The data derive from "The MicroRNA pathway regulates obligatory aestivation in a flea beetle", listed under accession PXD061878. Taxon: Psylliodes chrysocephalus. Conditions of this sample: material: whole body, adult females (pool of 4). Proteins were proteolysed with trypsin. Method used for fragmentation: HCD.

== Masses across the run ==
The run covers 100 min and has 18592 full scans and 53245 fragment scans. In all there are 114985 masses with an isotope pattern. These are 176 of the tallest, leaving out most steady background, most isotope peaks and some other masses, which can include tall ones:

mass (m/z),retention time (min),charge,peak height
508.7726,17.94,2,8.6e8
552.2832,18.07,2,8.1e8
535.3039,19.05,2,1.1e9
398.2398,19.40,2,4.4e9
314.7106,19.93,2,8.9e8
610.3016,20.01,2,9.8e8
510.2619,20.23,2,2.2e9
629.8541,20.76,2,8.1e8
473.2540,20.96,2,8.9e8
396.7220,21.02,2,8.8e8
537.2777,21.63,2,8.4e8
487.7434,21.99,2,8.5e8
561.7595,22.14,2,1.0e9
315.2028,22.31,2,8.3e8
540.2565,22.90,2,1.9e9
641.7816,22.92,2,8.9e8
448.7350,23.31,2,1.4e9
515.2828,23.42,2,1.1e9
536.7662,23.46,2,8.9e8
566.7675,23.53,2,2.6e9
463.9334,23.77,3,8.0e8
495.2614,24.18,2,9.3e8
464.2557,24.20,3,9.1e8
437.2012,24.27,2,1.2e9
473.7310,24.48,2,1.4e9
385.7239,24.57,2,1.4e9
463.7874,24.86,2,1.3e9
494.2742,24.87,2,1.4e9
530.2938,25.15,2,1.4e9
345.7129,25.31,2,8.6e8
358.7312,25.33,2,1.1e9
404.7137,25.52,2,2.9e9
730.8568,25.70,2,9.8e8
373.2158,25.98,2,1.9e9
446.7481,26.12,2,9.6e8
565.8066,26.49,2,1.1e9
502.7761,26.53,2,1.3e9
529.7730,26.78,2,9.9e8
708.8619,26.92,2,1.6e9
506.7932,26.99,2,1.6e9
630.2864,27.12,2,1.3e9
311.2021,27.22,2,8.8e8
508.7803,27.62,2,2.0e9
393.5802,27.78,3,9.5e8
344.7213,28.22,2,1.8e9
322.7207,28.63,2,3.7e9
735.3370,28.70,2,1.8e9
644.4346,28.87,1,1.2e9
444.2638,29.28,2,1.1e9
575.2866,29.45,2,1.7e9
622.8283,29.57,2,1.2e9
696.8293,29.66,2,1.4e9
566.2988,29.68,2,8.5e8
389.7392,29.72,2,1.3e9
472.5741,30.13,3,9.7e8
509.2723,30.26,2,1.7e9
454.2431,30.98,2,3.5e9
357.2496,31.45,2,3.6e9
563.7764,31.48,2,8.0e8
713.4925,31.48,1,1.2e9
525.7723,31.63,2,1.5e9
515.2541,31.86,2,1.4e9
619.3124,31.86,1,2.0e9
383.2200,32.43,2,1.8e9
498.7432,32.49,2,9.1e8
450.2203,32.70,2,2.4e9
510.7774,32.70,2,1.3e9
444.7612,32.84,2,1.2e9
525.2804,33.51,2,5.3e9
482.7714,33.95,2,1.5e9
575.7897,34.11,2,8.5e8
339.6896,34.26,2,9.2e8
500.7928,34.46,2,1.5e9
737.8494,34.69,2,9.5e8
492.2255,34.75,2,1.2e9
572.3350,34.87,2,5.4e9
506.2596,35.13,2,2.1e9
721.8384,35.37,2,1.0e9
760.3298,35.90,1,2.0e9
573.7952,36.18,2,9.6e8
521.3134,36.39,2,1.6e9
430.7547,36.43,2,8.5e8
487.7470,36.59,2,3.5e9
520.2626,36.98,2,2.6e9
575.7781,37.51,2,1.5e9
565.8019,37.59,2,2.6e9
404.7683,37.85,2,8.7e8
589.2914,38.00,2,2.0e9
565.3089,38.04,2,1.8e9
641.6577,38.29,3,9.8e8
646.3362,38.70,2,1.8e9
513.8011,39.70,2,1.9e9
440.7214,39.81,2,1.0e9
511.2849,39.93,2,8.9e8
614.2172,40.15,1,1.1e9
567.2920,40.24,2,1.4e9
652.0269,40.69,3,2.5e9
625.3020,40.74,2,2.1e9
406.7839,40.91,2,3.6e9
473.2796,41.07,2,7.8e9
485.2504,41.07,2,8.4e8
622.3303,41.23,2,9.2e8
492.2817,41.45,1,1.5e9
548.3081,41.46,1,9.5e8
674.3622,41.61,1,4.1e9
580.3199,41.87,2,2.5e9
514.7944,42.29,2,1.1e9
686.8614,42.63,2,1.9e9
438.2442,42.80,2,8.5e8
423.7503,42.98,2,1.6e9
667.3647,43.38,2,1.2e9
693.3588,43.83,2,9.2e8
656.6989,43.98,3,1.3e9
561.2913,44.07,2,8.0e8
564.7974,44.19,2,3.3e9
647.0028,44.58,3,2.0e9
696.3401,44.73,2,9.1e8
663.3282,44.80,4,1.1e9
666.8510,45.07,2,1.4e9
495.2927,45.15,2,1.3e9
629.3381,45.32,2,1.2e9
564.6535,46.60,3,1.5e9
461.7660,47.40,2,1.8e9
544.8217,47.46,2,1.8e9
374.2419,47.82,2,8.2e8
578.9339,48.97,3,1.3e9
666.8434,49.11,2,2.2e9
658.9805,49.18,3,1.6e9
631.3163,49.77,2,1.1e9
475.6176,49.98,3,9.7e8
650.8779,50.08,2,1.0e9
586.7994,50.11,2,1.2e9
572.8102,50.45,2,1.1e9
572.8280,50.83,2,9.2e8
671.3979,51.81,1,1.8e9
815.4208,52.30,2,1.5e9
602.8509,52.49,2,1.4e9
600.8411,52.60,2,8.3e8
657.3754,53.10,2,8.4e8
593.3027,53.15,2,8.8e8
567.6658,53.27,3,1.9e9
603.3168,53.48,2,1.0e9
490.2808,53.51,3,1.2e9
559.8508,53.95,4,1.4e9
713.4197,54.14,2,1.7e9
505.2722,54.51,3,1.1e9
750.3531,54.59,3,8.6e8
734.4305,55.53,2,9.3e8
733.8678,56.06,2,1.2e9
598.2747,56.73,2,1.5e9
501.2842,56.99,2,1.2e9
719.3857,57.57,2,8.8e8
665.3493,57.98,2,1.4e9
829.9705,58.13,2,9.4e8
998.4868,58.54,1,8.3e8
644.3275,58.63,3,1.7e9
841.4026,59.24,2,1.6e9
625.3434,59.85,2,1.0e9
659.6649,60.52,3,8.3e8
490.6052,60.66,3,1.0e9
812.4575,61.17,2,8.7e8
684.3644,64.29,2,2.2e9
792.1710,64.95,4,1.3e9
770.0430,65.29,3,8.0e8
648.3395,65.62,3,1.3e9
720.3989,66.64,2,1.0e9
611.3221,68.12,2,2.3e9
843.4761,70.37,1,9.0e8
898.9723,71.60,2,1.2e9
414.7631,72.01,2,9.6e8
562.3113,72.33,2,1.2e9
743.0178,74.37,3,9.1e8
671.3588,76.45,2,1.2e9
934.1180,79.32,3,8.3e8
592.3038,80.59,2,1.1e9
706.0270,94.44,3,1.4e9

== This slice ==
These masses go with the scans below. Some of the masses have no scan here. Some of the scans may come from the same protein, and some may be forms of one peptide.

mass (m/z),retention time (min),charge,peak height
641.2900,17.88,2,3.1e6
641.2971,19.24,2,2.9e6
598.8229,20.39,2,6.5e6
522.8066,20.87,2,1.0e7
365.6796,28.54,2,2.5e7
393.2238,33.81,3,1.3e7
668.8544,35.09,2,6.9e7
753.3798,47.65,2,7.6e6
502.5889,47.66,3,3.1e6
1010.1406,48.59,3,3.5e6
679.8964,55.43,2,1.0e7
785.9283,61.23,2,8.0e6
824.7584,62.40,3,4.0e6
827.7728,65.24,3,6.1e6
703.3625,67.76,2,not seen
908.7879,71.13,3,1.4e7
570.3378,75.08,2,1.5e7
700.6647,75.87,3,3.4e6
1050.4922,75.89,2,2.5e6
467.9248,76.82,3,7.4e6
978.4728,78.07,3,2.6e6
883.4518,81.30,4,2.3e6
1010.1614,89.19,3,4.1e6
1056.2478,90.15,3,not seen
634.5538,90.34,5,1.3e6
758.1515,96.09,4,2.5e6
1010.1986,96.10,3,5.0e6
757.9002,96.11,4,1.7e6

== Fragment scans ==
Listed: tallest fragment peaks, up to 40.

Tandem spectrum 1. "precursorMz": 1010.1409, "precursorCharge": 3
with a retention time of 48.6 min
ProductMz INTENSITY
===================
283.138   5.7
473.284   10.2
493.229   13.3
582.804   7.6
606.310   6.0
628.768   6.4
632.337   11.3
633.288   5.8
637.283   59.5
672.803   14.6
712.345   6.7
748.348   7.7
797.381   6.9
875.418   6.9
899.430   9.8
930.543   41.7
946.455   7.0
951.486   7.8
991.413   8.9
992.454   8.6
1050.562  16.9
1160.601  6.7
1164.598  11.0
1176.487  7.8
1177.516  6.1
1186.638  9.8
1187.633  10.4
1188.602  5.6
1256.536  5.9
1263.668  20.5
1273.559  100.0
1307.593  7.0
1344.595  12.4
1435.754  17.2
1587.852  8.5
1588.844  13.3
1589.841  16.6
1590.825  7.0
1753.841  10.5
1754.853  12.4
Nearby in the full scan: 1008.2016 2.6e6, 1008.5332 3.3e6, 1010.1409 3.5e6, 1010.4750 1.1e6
Ion assignments: y4 = 473.28, y6 +C(+57.02)D = 748.35, y8 +NE = 991.41, y10 +GQ = 1176.49, y11 +P = 1273.56, y11++ = 637.28, y12 +A = 1344.60, y12++ = 672.80, b9 = 951.49, b10 +V = 1050.56, b11 +N = 1164.60, b11++ = 582.80, b12 +V = 1263.67, b12++ = 632.34, b13++ +C(+57.02) = 712.35, b17 = 1753.84, y11-NH3 = 1256.54, y11-NH3++ = 628.77, b15-H2O++ = 797.38, int. PGQ = 283.14, b17 isotope = 1754.85
First choice: AVTDSINHLVNVC(+57.02)TSAAPGQNEC(+57.02)DNAIR at M+2
Reliability: 90%
Protein: Talin-2 (PSYICH_LOCUS14856, A0A9P0D632)

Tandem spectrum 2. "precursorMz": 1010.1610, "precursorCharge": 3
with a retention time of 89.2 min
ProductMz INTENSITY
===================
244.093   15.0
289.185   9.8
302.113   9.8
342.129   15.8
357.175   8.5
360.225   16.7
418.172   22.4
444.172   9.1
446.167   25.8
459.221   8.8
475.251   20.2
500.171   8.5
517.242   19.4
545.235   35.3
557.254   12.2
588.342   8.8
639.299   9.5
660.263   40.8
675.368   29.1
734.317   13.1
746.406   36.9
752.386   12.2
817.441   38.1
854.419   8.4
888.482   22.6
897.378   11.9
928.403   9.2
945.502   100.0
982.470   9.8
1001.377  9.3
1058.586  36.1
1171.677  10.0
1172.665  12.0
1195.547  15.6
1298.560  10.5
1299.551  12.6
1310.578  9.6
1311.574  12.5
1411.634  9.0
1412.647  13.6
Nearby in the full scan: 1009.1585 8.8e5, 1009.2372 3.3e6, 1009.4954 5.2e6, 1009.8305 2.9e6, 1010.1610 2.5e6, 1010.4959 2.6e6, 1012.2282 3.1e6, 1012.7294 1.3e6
Ion assignments: y3 +AAK = 289.19, y4 +A = 360.23, y5 +D = 475.25, y6 +I = 588.34, y7 +S = 675.37, y8 +A = 746.41, y9 +A = 817.44, y10 +A = 888.48, y11 +G = 945.50, y12 +L = 1058.59, y13 +L = 1171.68, b4 = 446.17, b5 +V = 545.24, b6 +D = 660.26, b9 +PED = 1001.38, b12 +PTV = 1298.56, b13 +I = 1411.63, a4 = 418.17, a5 = 517.24, int. EN = 244.09, int. DW = 302.11, int. DPE = 342.13, int. NEL = 357.18, int. AENE = 444.17, int. PEDPTV = 639.30, b13 isotope = 1412.65
First choice: GSDWVDPEDPTVIAENELLGAAASIDAAAK at M+3
Reliability: 85%
Runners-up: GSDWVDPEDPTVIAEN(+0.98)ELLGAAASIDAAAK at M+2 (prob. 15%)
Either deamidation, or the instrument picked a heavier isotope.
Protein: Talin-2 (PSYICH_LOCUS14856, A0A9P0D632)

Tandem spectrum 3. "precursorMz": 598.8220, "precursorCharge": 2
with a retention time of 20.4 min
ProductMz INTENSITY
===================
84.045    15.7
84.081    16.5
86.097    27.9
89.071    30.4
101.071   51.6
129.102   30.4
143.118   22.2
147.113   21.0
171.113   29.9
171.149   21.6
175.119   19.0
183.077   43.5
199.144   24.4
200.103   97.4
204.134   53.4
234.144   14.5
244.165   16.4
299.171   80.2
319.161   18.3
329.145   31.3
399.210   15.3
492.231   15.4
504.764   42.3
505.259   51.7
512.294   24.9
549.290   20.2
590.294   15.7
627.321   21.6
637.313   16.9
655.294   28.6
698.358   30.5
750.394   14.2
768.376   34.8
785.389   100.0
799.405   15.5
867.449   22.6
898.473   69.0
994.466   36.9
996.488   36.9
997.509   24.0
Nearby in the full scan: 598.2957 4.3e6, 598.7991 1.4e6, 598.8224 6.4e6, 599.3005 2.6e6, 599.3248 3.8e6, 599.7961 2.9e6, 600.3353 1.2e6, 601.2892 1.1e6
Ion assignments: y1 +R = 175.12, y3 +SH = 399.21, y4 +L = 512.29, y5 +D = 627.32, y6 +A = 698.36, y7 +S = 785.39, y8 +L = 898.47, y10++ +AQ = 549.29, b2 +VA = 171.11, b3 +Q = 299.17, y9-H2O++ = 504.76, y9-NH3++ = 505.26, a2 = 143.12, int. AQ = 200.10, Q-NH3 immonium = 84.05, L/I immonium = 86.10, Q immonium = 101.07
First choice: VAQLSADLSHR
Reliability: 99%
Protein: Talin-2 (PSYICH_LOCUS14856, A0A9P0D632)

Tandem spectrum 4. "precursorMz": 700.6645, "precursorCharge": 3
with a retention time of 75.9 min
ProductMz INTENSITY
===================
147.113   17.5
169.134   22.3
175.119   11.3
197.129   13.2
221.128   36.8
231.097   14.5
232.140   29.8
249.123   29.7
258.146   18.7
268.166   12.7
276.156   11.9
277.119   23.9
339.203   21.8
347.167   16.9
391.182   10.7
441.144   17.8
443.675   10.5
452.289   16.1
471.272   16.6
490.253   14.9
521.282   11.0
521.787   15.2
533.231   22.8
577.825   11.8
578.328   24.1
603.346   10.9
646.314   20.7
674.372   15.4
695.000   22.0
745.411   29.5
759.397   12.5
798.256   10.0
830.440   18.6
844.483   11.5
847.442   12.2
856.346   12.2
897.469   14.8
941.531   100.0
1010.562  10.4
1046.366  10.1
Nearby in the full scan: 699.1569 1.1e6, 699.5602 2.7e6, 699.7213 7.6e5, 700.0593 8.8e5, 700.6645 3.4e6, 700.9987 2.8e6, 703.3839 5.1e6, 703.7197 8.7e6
Ion assignments: y1 +K = 147.11, y2 +E = 276.16, y3 +D = 391.18, y4 +V = 490.25, y6 +AI = 674.37, y7 +A = 745.41, y8 +V = 844.48, y9 +P = 941.53, y9++ = 471.27, b2 +TF = 249.12, b8 = 1046.37, y2-H2O = 258.15, a2 = 221.13, prec-NH3+++ = 695.00, int. PV-CO = 169.13, int. PV = 197.13, int. PVA = 268.17, int. PVAA = 339.20, int. PVAAI = 452.29
First choice: TFTDC(+57.02)FNC(+57.02)LPVAAIVDEK
Reliability: 99%
Protein: Serine/threonine-protein phosphatase (PSYICH_LOCUS12124, A0A9P0CYR0)

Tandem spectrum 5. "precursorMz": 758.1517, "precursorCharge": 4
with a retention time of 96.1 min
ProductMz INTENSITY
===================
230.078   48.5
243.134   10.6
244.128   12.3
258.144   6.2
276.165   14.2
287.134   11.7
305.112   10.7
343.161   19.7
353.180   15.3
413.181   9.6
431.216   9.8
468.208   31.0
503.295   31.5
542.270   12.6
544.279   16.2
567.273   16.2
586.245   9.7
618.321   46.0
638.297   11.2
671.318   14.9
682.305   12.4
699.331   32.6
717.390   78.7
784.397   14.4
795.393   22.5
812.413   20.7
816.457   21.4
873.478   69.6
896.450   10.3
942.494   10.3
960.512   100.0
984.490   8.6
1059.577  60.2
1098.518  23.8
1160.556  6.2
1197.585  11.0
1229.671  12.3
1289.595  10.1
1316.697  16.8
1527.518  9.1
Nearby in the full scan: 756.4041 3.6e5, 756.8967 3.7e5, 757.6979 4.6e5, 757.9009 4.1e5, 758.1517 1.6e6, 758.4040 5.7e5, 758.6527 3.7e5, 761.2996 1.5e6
Ion assignments: y2 +TR = 276.17, y4 +NL = 503.30, y5 +D = 618.32, y6 +V = 717.39, y7 +V = 816.46, y8 +G = 873.48, y9 +S = 960.51, y10 +V = 1059.58, y12 +GI = 1229.67, y13 +S = 1316.70, b2 +DN = 230.08, b3 +L = 343.16, b5 +QD = 586.25, b6 +L = 699.33, b7 +I = 812.41, y9-H2O = 942.49, b6-NH3 = 682.31, b7-NH3 = 795.39, int. LE = 243.13, int. VSG = 244.13, int. SGI = 258.14, int. SAQ = 287.13, int. TSLE = 431.22
First choice: DNLQDLITSLEAISAQSGIVSGVVDNLTR at M+1
Reliability: 98%
Protein: Talin-2 (PSYICH_LOCUS14856, A0A9P0D632)

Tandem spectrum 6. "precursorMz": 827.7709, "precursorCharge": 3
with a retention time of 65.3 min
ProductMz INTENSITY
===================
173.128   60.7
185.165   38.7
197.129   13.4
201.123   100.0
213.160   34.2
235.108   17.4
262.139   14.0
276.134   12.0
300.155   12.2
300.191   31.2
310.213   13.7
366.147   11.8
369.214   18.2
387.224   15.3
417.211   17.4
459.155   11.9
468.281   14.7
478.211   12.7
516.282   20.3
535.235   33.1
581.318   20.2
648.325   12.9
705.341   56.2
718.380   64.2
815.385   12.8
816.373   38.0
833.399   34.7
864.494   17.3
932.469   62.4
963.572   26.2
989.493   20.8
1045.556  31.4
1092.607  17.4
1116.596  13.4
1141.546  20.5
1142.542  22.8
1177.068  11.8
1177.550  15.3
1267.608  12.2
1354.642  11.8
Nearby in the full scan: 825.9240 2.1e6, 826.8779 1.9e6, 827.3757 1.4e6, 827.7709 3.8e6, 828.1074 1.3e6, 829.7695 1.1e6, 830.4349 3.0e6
Ion assignments: y2 +DK = 262.14, y4 +SE = 478.21, y5 +G = 535.24, y6 +L = 648.33, y7 +G = 705.34, y8 +Q = 833.40, y9 +V = 932.47, y10 +L = 1045.56, y11 +A = 1116.60, b2 +LV = 213.16, b9 = 864.49, b10 +V = 963.57, b11 +E = 1092.61, b15++ = 718.38, y8-H2O = 815.39, y8-NH3 = 816.37, b12-H2O++ = 581.32, a2 = 185.17, int. SL-CO = 173.13, int. SL = 201.12, int. SLV = 300.19
First choice: LVAAATHSLVESANALVQGLGSEDK at M+1
Reliability: 99%
Protein: Talin-2 (PSYICH_LOCUS14856, A0A9P0D632)

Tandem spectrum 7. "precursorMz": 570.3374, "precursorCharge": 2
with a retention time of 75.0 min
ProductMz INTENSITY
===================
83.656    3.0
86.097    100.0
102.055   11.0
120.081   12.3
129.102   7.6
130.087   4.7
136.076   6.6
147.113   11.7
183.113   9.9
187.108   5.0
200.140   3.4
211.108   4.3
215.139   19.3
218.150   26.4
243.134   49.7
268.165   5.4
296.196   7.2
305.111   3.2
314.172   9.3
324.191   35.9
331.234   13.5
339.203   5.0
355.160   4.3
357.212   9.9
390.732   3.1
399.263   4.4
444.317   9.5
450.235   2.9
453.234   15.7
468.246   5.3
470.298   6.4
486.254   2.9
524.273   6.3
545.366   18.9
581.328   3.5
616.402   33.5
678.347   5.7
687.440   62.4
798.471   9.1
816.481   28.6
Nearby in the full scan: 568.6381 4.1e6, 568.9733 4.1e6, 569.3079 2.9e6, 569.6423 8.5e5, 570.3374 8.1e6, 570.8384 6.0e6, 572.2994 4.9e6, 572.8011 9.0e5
Ion assignments: y1 +K = 147.11, y2 +A = 218.15, y3 +I = 331.23, y4 +L = 444.32, y5 +T = 545.37, y6 +A = 616.40, y7 +A = 687.44, y8 +E = 816.48, b2 +(-17.03)-QV = 211.11, b3 +L = 324.19, b4 +E = 453.23, b5 +A = 524.27, y1-H2O = 129.10, y1-NH3 = 130.09, y2-H2O = 200.14, y8-H2O = 798.47, b7-H2O = 678.35, a2 = 183.11, a3 = 296.20, int. TL = 215.14, int. LE = 243.13, int. LEA = 314.17, int. AATL = 357.21, L/I immonium = 86.10, E immonium = 102.06
First choice: (-17.03)-QVLEAATLIAK
Reliability: 99%
Protein: Talin-2 (PSYICH_LOCUS14856, A0A9P0D632)

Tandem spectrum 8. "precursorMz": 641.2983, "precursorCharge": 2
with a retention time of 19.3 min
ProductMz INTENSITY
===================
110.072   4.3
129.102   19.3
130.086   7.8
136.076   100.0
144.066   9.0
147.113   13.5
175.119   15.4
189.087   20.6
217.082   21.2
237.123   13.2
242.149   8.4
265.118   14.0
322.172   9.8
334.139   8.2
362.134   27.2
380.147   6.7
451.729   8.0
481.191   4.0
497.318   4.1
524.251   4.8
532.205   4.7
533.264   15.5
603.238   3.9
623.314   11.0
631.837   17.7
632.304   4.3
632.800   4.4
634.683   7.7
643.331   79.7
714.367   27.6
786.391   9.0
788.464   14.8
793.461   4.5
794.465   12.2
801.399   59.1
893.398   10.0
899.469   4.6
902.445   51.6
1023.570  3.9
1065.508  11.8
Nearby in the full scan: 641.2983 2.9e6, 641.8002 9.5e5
Ion assignments: y1 +R = 175.12, y5 = 643.33, y5++ = 322.17, y6 +A = 714.37, y7 +S = 801.40, y8 +T = 902.45, y8++ = 451.73, y9 +Y = 1065.51, y9++ = 533.26, b2 +DT = 217.08, b3 +Y = 380.15, b4 +T = 481.19, y9-H2O++ = 524.25, b3-H2O = 362.13, a2 = 189.09, int. TY-CO = 237.12, int. TY = 265.12, H immonium = 110.07, Y immonium = 136.08
First choice: DTYTSAPSHFR
Reliability: 99%
Protein: Talin-2 (PSYICH_LOCUS14856, A0A9P0D632)

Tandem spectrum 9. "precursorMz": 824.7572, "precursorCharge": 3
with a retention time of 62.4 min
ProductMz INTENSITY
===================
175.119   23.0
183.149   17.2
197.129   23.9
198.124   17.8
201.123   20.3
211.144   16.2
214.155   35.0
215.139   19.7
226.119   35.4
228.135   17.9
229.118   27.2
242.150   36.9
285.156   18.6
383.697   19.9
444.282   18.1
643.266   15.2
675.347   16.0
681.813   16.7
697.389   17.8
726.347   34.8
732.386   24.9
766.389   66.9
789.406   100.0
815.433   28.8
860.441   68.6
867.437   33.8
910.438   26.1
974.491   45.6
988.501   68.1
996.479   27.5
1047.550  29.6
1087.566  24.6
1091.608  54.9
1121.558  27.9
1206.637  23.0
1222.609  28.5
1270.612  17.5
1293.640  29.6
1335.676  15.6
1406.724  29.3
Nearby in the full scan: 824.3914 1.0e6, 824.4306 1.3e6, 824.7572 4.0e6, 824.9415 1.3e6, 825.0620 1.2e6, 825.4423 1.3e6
Ion assignments: y1 +R = 175.12, y6 = 732.39, y7 +G = 789.41, y8 +A = 860.44, y9 +Q = 988.50, y10 +V = 1087.57, b2 +EV = 229.12, b6 = 697.39, b12 = 1270.61, a2 = 201.12, int. LGG = 228.14
First choice: EVVQQLGGAC(+57.02)VELVQAGGQC(+57.02)LVR at M+2
Reliability: 90%
Protein: Talin-2 (PSYICH_LOCUS14856, A0A9P0D632)

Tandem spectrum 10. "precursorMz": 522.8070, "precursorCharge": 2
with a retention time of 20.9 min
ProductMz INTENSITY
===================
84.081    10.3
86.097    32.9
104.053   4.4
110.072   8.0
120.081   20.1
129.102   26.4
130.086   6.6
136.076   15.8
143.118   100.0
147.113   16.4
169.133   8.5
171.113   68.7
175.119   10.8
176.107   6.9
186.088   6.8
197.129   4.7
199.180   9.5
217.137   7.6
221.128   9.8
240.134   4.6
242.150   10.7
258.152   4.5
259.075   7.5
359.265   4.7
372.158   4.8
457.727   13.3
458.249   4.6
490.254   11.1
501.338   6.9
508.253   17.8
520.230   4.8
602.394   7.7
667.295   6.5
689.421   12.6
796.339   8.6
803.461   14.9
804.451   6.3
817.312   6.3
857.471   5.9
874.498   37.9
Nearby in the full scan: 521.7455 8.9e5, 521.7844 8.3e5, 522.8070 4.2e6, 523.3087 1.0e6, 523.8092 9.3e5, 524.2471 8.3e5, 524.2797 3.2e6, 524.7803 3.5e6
Ion assignments: y1 +K = 147.11, y3 +LV = 359.27, y5 +AA = 501.34, y6 +T = 602.39, y7 +S = 689.42, y8 +N = 803.46, y9 +A = 874.50, b2 +AV = 171.11, b3 +A = 242.15, y1-H2O = 129.10, y1-NH3 = 130.09, y9-NH3 = 857.47, a2 = 143.12, int. AN = 186.09, K-NH3 immonium = 84.08, L/I immonium = 86.10
First choice: AVANSTAALVK
Reliability: 99%
Protein: Talin-2 (PSYICH_LOCUS14856, A0A9P0D632)

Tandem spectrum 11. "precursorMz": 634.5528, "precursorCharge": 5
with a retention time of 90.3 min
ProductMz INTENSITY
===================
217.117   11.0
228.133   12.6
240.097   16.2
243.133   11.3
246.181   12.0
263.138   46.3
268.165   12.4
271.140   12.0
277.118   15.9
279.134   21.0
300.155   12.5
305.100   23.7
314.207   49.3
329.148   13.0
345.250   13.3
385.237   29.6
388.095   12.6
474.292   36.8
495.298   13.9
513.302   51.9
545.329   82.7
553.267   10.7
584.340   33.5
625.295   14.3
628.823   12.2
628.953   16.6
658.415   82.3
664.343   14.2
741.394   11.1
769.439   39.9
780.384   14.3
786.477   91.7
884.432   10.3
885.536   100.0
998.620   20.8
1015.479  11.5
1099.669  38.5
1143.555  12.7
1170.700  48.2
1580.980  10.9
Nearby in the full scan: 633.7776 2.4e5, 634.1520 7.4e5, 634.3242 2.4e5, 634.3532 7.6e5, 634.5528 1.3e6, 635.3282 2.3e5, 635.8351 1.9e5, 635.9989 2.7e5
Ion assignments: y2 +VK = 246.18, y3 +V = 345.25, y4 +E = 474.29, y5 +A = 545.33, y6 +L = 658.42, y7 +Q = 786.48, y8 +V = 885.54, y9 +I = 998.62, y10 +T = 1099.67, y11 +A = 1170.70, b3 +TLV = 314.21, b6 +AGA = 513.30, b7 +A = 584.34, b12 = 1143.56, y7-NH3 = 769.44, b6-H2O = 495.30, int. VQ = 228.13, int. AAQ = 271.14, int. AEV = 300.16
First choice: TLVAGAASSQEQLAVAAQNSVATIVQLAEVVK at M+2
Reliability: 85%
Protein: Talin-2 (PSYICH_LOCUS14856, A0A9P0D632)

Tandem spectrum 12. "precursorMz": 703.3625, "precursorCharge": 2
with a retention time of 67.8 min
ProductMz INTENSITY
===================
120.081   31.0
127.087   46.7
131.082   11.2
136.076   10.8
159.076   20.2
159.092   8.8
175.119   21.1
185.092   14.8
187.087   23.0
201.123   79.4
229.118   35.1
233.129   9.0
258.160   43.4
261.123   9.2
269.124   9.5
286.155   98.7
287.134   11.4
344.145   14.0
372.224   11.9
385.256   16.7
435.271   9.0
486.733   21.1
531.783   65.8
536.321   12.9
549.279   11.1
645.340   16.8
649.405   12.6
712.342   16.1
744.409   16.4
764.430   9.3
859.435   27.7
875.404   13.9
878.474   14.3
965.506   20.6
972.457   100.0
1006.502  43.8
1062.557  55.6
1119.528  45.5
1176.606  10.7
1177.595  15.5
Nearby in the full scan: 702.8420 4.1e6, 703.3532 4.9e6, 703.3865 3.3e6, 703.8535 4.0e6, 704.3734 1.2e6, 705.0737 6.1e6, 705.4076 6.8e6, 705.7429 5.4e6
Ion assignments: y1 +R = 175.12, y3 +PL = 385.26, y5 +ME = 645.34, y6 +V = 744.41, y7 +D = 859.44, y8 +F = 1006.50, y10 +GL = 1176.61, b2 +SA = 159.08, b4 +AG = 287.13, b4-H2O = 269.12, a2 = 131.08, F immonium = 120.08
First choice: SAAGLFDVMEPLR
Reliability: 99%
Protein: Talin-2 (PSYICH_LOCUS14856, A0A9P0D632)
Likely co-fragmented peptide: DLDPSNDLTFLR [z=2] - b2 = 229.12, b3 = 344.15, y3 = 435.27, y4 = 536.32, y5 = 649.41, y6 = 764.43, y7 = 878.47, y8 = 965.51, y9 = 1062.56

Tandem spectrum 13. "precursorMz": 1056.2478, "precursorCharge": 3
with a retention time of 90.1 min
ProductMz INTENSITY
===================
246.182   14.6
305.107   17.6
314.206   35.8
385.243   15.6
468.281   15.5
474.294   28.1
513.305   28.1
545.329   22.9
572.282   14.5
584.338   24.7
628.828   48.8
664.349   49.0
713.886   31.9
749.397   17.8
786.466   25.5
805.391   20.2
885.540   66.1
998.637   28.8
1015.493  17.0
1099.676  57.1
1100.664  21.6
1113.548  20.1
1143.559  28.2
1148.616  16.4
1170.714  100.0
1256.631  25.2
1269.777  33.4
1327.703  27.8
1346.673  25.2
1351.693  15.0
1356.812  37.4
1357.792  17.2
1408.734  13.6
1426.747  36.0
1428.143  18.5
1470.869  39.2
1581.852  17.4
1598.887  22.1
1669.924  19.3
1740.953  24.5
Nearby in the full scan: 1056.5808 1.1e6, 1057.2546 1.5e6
Ion assignments: y2 +VK = 246.18, y4 +EV = 474.29, y5 +A = 545.33, y7 +QL = 786.47, y8 +V = 885.54, y9 +I = 998.64, y10 +T = 1099.68, y11 +A = 1170.71, y12 +V = 1269.78, y13 +S = 1356.81, y14 +N = 1470.87, y15 +Q = 1598.89, y16 +A = 1669.92, y17 +A = 1740.95, b3 +TLV = 314.21, b4 +A = 385.24, b6 +GA = 513.31, b7 +A = 584.34, b11 = 1015.49, b12 +Q = 1143.56, b13 +L = 1256.63, b14 +A = 1327.70, b15 +V = 1426.75, b15-H2O = 1408.73
First choice: TLVAGAASSQEQLAVAAQNSVATIVQLAEVVK
Reliability: 99%
Protein: Talin-2 (PSYICH_LOCUS14856, A0A9P0D632)

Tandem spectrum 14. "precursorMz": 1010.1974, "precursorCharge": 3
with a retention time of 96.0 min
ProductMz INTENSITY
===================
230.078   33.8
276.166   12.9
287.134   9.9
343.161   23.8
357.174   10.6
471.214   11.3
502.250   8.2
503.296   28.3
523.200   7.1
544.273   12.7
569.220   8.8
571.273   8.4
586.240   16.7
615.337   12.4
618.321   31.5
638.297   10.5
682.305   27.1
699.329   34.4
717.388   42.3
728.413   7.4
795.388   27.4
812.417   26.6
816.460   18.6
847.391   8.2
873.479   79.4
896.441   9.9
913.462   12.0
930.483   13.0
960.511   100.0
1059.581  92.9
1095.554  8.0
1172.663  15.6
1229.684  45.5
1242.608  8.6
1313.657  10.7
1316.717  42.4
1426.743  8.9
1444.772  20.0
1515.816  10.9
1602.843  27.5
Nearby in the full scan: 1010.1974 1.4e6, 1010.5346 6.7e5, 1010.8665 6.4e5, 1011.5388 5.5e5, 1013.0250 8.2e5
Ion assignments: y2 +TR = 276.17, y4 +NL = 503.30, y5 +D = 618.32, y6 +V = 717.39, y7 +V = 816.46, y8 +G = 873.48, y9 +S = 960.51, y10 +V = 1059.58, y11 +I = 1172.66, y12 +G = 1229.68, y13 +S = 1316.72, y14 +Q = 1444.77, y15 +A = 1515.82, y16 +S = 1602.84, b2 +DN = 230.08, b3 +L = 343.16, b4 +Q = 471.21, b5 +D = 586.24, b6 +L = 699.33, b7 +I = 812.42, b8 +T = 913.46, b12 = 1313.66, b13 +I = 1426.74, b5-NH3 = 569.22, b6-NH3 = 682.31, b7-NH3 = 795.39, b8-NH3 = 896.44, int. SAQ = 287.13, int. LQD = 357.17
First choice: DNLQDLITSLEAISAQSGIVSGVVDNLTR
Reliability: 99%
Protein: Talin-2 (PSYICH_LOCUS14856, A0A9P0D632)

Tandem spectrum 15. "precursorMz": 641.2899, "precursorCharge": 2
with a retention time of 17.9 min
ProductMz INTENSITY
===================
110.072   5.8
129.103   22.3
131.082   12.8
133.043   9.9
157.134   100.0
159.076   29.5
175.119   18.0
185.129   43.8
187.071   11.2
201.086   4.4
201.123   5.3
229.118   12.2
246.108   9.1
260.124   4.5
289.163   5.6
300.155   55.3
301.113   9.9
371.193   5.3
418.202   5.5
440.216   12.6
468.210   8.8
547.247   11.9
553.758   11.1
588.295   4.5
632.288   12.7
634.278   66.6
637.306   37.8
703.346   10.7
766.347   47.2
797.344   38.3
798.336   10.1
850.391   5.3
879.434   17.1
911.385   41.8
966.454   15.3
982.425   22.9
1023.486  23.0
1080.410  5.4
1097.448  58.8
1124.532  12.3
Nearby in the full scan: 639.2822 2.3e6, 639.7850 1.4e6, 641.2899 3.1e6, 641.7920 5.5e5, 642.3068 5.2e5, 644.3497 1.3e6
Ion assignments: y1 +R = 175.12, y2 +N = 289.16, y3 +E = 418.20, y4 +E = 547.25, y5 +S = 634.28, y6 +Y = 797.34, y7 +N = 911.39, y8 +A = 982.43, y9 +D = 1097.45, b2 +AL = 185.13, b3 +D = 300.16, b4 +A = 371.19, b5-NH3 = 468.21, a2 = 157.13, prec-H2O++ = 632.29, int. DA-CO = 159.08, int. DA = 187.07, int. LD-CO = 201.12, int. LD = 229.12, int. DAN = 301.11
First choice: ALDANYSEENR
Reliability: 99%
Protein: Talin-2 (PSYICH_LOCUS14856, A0A9P0D632)

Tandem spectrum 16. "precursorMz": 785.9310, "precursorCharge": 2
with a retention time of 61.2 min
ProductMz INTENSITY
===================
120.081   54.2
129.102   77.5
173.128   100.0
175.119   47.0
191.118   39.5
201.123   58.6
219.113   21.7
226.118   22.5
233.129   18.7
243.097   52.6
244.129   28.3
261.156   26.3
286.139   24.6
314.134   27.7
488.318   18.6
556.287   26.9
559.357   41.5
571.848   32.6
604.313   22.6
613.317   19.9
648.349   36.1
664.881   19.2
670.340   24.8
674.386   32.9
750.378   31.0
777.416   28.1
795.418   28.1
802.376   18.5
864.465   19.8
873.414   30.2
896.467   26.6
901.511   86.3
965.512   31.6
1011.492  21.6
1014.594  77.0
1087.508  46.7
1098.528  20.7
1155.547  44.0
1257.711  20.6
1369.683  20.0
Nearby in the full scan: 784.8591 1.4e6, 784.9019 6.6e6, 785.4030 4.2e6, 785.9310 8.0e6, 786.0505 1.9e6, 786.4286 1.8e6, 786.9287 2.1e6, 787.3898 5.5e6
Ion assignments: y1 +R = 175.12, y5 = 559.36, y6 +D = 674.39, y8 +NI = 901.51, y9 +L = 1014.59, y10++ +K = 571.85, y11 +D = 1257.71, y12++ +A = 664.88, b2 +(+42.01)-AE = 243.10, b3 +A = 314.13, b6 +DKL = 670.34, a3 = 286.14, prec-NH3++ = 777.42
First choice: (+42.01)-AEADKLNIDSIIAR
Reliability: 90%
Protein: Serine/threonine-protein phosphatase (PSYICH_LOCUS12124, A0A9P0CYR0)

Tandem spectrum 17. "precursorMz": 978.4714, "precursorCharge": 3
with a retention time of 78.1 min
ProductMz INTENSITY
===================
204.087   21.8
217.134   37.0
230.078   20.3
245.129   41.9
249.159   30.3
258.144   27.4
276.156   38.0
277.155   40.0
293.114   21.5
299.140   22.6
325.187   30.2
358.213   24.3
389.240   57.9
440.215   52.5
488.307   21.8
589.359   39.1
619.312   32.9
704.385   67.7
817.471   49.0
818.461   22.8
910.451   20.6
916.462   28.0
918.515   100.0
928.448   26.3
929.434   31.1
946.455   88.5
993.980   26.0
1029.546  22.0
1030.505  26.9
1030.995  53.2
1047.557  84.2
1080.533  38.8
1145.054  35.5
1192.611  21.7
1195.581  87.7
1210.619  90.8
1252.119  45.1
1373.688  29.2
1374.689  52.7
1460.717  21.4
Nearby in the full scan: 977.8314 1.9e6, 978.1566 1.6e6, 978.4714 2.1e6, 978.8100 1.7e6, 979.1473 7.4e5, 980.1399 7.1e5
Ion assignments: y2 +EK = 276.16, y3 +I = 389.24, y4 +V = 488.31, y5 +T = 589.36, y6 +D = 704.39, y7 +L = 817.47, y8 +T = 918.52, y9 +E = 1047.56, y10 +Y = 1210.62, y11 +Y = 1373.69, y12 +S = 1460.72, y17++ = 993.98, b2 +YL = 277.16, b5 +LDN = 619.31, b8 +PTE = 946.46, y2-H2O = 258.14, y9-H2O = 1029.55, y10-H2O = 1192.61, b8-H2O = 928.45, b8-NH3 = 929.43, a2 = 249.16, int. DN = 230.08, int. YE = 293.11, int. PIN = 325.19, int. LDNP = 440.22, y11 isotope = 1374.69
First choice: YLLDNPTEPINDSSYYETLDTVIEK at M+1
Reliability: 99%
Protein: Talin-2 (PSYICH_LOCUS14856, A0A9P0D632)

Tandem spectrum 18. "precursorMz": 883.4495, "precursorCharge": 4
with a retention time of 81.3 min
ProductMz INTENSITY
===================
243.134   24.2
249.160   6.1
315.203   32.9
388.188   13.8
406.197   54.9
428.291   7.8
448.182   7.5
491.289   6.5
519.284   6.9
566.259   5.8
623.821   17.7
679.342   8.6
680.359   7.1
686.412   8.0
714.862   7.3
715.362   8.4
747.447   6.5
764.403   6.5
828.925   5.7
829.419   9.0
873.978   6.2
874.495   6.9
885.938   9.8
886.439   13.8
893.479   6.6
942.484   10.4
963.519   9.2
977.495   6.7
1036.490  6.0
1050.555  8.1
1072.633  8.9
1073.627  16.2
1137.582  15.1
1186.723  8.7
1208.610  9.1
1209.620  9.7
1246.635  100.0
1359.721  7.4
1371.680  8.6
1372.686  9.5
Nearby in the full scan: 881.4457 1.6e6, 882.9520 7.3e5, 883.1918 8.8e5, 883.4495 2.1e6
Ion assignments: y3 +PAK = 315.20, y4 +L = 428.29, y7 +FAT = 747.45, y9 +SE = 963.52, y10 +S = 1050.56, y11 +S = 1137.58, y12 +A = 1208.61, y13 +Y = 1371.68, b4 = 448.18, b12++ = 679.34, b13++ +A = 714.86, b14++ +V = 764.40, b15++ +E = 828.93, b16++ +N = 885.94, b17++ +L = 942.48, b13++ isotope = 715.36, b15++ isotope = 829.42, b16++ isotope = 886.44, y12 isotope = 1209.62, y13 isotope = 1372.69
First choice: ISC(+57.02)SEATRPLLEAVENLC(+57.02)IYASSSEFATLPAK at M+3
Reliability: 90%
Protein: Talin-2 (PSYICH_LOCUS14856, A0A9P0D632)

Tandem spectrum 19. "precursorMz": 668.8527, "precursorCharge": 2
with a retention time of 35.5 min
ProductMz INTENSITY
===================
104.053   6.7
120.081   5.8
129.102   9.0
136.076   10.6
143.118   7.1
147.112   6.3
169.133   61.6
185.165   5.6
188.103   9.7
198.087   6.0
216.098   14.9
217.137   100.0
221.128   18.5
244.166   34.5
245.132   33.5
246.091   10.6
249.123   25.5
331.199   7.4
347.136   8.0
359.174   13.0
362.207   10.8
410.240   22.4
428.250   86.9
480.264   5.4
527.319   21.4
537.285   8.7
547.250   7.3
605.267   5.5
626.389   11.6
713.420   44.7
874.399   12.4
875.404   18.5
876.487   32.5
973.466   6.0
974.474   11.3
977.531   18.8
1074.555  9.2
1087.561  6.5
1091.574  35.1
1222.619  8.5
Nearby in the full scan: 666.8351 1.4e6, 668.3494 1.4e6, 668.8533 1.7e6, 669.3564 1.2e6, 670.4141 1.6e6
Ion assignments: -
First choice: unassigned

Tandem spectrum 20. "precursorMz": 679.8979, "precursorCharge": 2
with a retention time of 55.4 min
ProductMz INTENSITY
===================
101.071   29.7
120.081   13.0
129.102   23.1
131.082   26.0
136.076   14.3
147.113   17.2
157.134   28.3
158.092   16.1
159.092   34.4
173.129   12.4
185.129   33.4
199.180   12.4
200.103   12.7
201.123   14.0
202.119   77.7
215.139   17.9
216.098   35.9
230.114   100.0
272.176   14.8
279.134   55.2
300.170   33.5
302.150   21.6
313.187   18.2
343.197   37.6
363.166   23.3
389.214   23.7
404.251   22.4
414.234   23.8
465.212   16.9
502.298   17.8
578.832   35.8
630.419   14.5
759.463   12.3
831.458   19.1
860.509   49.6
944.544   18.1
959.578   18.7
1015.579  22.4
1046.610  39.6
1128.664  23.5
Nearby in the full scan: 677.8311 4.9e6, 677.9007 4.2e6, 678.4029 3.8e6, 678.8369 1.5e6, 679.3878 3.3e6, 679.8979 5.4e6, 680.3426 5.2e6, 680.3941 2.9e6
Ion assignments: y1 +K = 147.11, y4 +SVA = 404.25, y6 +LL = 630.42, y7 +E = 759.46, y8 +T = 860.51, y9 +V = 959.58, y10 +S = 1046.61, b2 +IA = 185.13, b3 +Q = 313.19, y1-H2O = 129.10, y2-NH3 = 201.12, y11-H2O++ = 578.83, a2 = 157.13, Q immonium = 101.07
First choice: IAQSVTELLSVAK
Reliability: 99%
Protein: Talin-2 (PSYICH_LOCUS14856, A0A9P0D632)

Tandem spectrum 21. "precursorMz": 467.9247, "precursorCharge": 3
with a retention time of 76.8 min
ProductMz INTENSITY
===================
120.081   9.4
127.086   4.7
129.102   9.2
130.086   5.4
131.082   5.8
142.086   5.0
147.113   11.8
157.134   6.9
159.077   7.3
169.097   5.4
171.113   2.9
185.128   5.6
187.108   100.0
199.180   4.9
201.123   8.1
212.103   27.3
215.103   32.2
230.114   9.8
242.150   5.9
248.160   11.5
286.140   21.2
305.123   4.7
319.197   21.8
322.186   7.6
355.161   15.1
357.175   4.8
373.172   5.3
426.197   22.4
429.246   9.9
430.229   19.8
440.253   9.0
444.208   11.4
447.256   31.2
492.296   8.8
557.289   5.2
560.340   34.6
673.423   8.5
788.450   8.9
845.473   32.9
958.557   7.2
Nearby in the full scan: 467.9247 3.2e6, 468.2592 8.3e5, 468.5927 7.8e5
Ion assignments: y1 +K = 147.11, y2 +T = 248.16, y3 +A = 319.20, y4 +Q = 447.26, y5 +I = 560.34, y6 +L = 673.42, y7 +D = 788.45, y8 +G = 845.47, y9 +L = 958.56, b2 +DV = 215.10, b3 +A = 286.14, b4 +S = 373.17, b5 +A = 444.21, b6 +L = 557.29, y1-H2O = 129.10, y1-NH3 = 130.09, y4-H2O = 429.25, y4-NH3 = 430.23, b4-H2O = 355.16, b5-H2O = 426.20, a2 = 187.11, int. AS-CO = 131.08, int. AL-CO = 157.13, int. AS = 159.08, int. VA = 171.11, int. AL = 185.13, int. ASA-H2O = 212.10, int. ASA = 230.11, int. IQ = 242.15, int. ALGD = 357.18
First choice: DVASALGDLIQATK
Reliability: 99%
Protein: Talin-2 (PSYICH_LOCUS14856, A0A9P0D632)

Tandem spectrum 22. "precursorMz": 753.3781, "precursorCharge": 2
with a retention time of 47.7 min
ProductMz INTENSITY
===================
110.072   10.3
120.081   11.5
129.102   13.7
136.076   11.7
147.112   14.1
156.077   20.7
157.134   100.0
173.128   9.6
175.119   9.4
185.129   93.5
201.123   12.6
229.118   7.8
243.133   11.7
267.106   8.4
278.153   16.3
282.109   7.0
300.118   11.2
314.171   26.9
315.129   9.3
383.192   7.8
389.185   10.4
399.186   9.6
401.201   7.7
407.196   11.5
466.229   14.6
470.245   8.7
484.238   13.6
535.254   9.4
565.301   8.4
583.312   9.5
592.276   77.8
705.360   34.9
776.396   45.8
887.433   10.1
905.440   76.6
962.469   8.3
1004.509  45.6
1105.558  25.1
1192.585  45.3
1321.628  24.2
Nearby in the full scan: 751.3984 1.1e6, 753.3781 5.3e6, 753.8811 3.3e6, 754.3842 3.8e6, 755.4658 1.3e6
Ion assignments: y1 +K = 147.11, y2 +M = 278.15, y3 +E = 407.20, y4 +Q = 535.25, y5 +G = 592.28, y6 +I = 705.36, y7 +A = 776.40, y8 +E = 905.44, y9 +V = 1004.51, y10 +T = 1105.56, y11 +S = 1192.59, y12 +E = 1321.63, b2 +AL = 185.13, b3 +E = 314.17, b4 +S = 401.20, y1-H2O = 129.10, y3-H2O = 389.19, y8-H2O = 887.43, b4-H2O = 383.19, b5-H2O = 484.24, b6-H2O = 583.31, a2 = 157.13, int. TV-CO = 173.13, int. TV = 201.12, int. VE = 229.12, int. LE = 243.13, int. GQE = 315.13
First choice: ALESTVEAIGQEMK
Reliability: 99%
Protein: Talin-2 (PSYICH_LOCUS14856, A0A9P0D632)

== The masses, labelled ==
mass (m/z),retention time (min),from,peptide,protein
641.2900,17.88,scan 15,ALDANYSEENR,Talin-2 (A0A9P0D632)
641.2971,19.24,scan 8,DTYTSAPSHFR,Talin-2 (A0A9P0D632)
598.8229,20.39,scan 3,VAQLSADLSHR,Talin-2 (A0A9P0D632)
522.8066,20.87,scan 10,AVANSTAALVK,Talin-2 (A0A9P0D632)
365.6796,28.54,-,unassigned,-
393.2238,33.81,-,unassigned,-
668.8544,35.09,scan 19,unassigned,-
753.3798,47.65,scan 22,ALESTVEAIGQEMK,Talin-2 (A0A9P0D632)
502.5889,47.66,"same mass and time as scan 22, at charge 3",ALESTVEAIGQEMK,Talin-2 (A0A9P0D632)
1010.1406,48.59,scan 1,AVTDSINHLVNVC(+57.02)TSAAPGQNEC(+57.02)DNAIR at M+2,Talin-2 (A0A9P0D632)
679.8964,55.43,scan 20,IAQSVTELLSVAK,Talin-2 (A0A9P0D632)
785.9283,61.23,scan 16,(+42.01)-AEADKLNIDSIIAR,Serine/threonine-protein phosphatase (A0A9P0CYR0)
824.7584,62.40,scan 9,EVVQQLGGAC(+57.02)VELVQAGGQC(+57.02)LVR at M+2,Talin-2 (A0A9P0D632)
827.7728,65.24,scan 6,LVAAATHSLVESANALVQGLGSEDK at M+1,Talin-2 (A0A9P0D632)
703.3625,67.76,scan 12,SAAGLFDVMEPLR,Talin-2 (A0A9P0D632)
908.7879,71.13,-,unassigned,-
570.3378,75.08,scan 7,(-17.03)-QVLEAATLIAK,Talin-2 (A0A9P0D632)
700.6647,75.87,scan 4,TFTDC(+57.02)FNC(+57.02)LPVAAIVDEK,Serine/threonine-protein phosphatase (A0A9P0CYR0)
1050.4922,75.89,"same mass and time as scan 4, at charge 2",TFTDC(+57.02)FNC(+57.02)LPVAAIVDEK,Serine/threonine-protein phosphatase (A0A9P0CYR0)
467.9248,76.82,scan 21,DVASALGDLIQATK,Talin-2 (A0A9P0D632)
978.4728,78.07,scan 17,YLLDNPTEPINDSSYYETLDTVIEK at M+1,Talin-2 (A0A9P0D632)
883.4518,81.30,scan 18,ISC(+57.02)SEATRPLLEAVENLC(+57.02)IYASSSEFATLPAK at M+3,Talin-2 (A0A9P0D632)
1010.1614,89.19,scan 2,GSDWVDPEDPTVIAENELLGAAASIDAAAK at M+3,Talin-2 (A0A9P0D632)
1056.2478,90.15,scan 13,TLVAGAASSQEQLAVAAQNSVATIVQLAEVVK,Talin-2 (A0A9P0D632)
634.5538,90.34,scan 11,TLVAGAASSQEQLAVAAQNSVATIVQLAEVVK at M+2,Talin-2 (A0A9P0D632)
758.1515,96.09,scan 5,DNLQDLITSLEAISAQSGIVSGVVDNLTR at M+1,Talin-2 (A0A9P0D632)
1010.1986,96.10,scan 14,DNLQDLITSLEAISAQSGIVSGVVDNLTR,Talin-2 (A0A9P0D632)
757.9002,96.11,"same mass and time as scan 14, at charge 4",DNLQDLITSLEAISAQSGIVSGVVDNLTR,Talin-2 (A0A9P0D632)

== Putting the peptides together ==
- Scans 1, 2, 3, 5, 6, 7, 8, 9, 10, 11, 12, 13, 14, 15, 17, 18, 20, 21 and 22: 17 peptides of Talin-2 (PSYICH_LOCUS14856, A0A9P0D632). These scans cover residues 1356-1383, 1390-1414, 1505-1515, 1546-1556, 1560-1602, 1720-1732, 1819-1847, 1900-1910, 1936-1958, 2050-2081, 2104-2117, 2163-2176, 2292-2304, 2308-2337, 2417-2441 and 2677-2687 of its 2836 residues.
- Scans 4 and 16: 2 peptides of Serine/threonine-protein phosphatase (PSYICH_LOCUS12124, A0A9P0CYR0). These scans cover residues 2-15 and 151-168 of its 327 residues.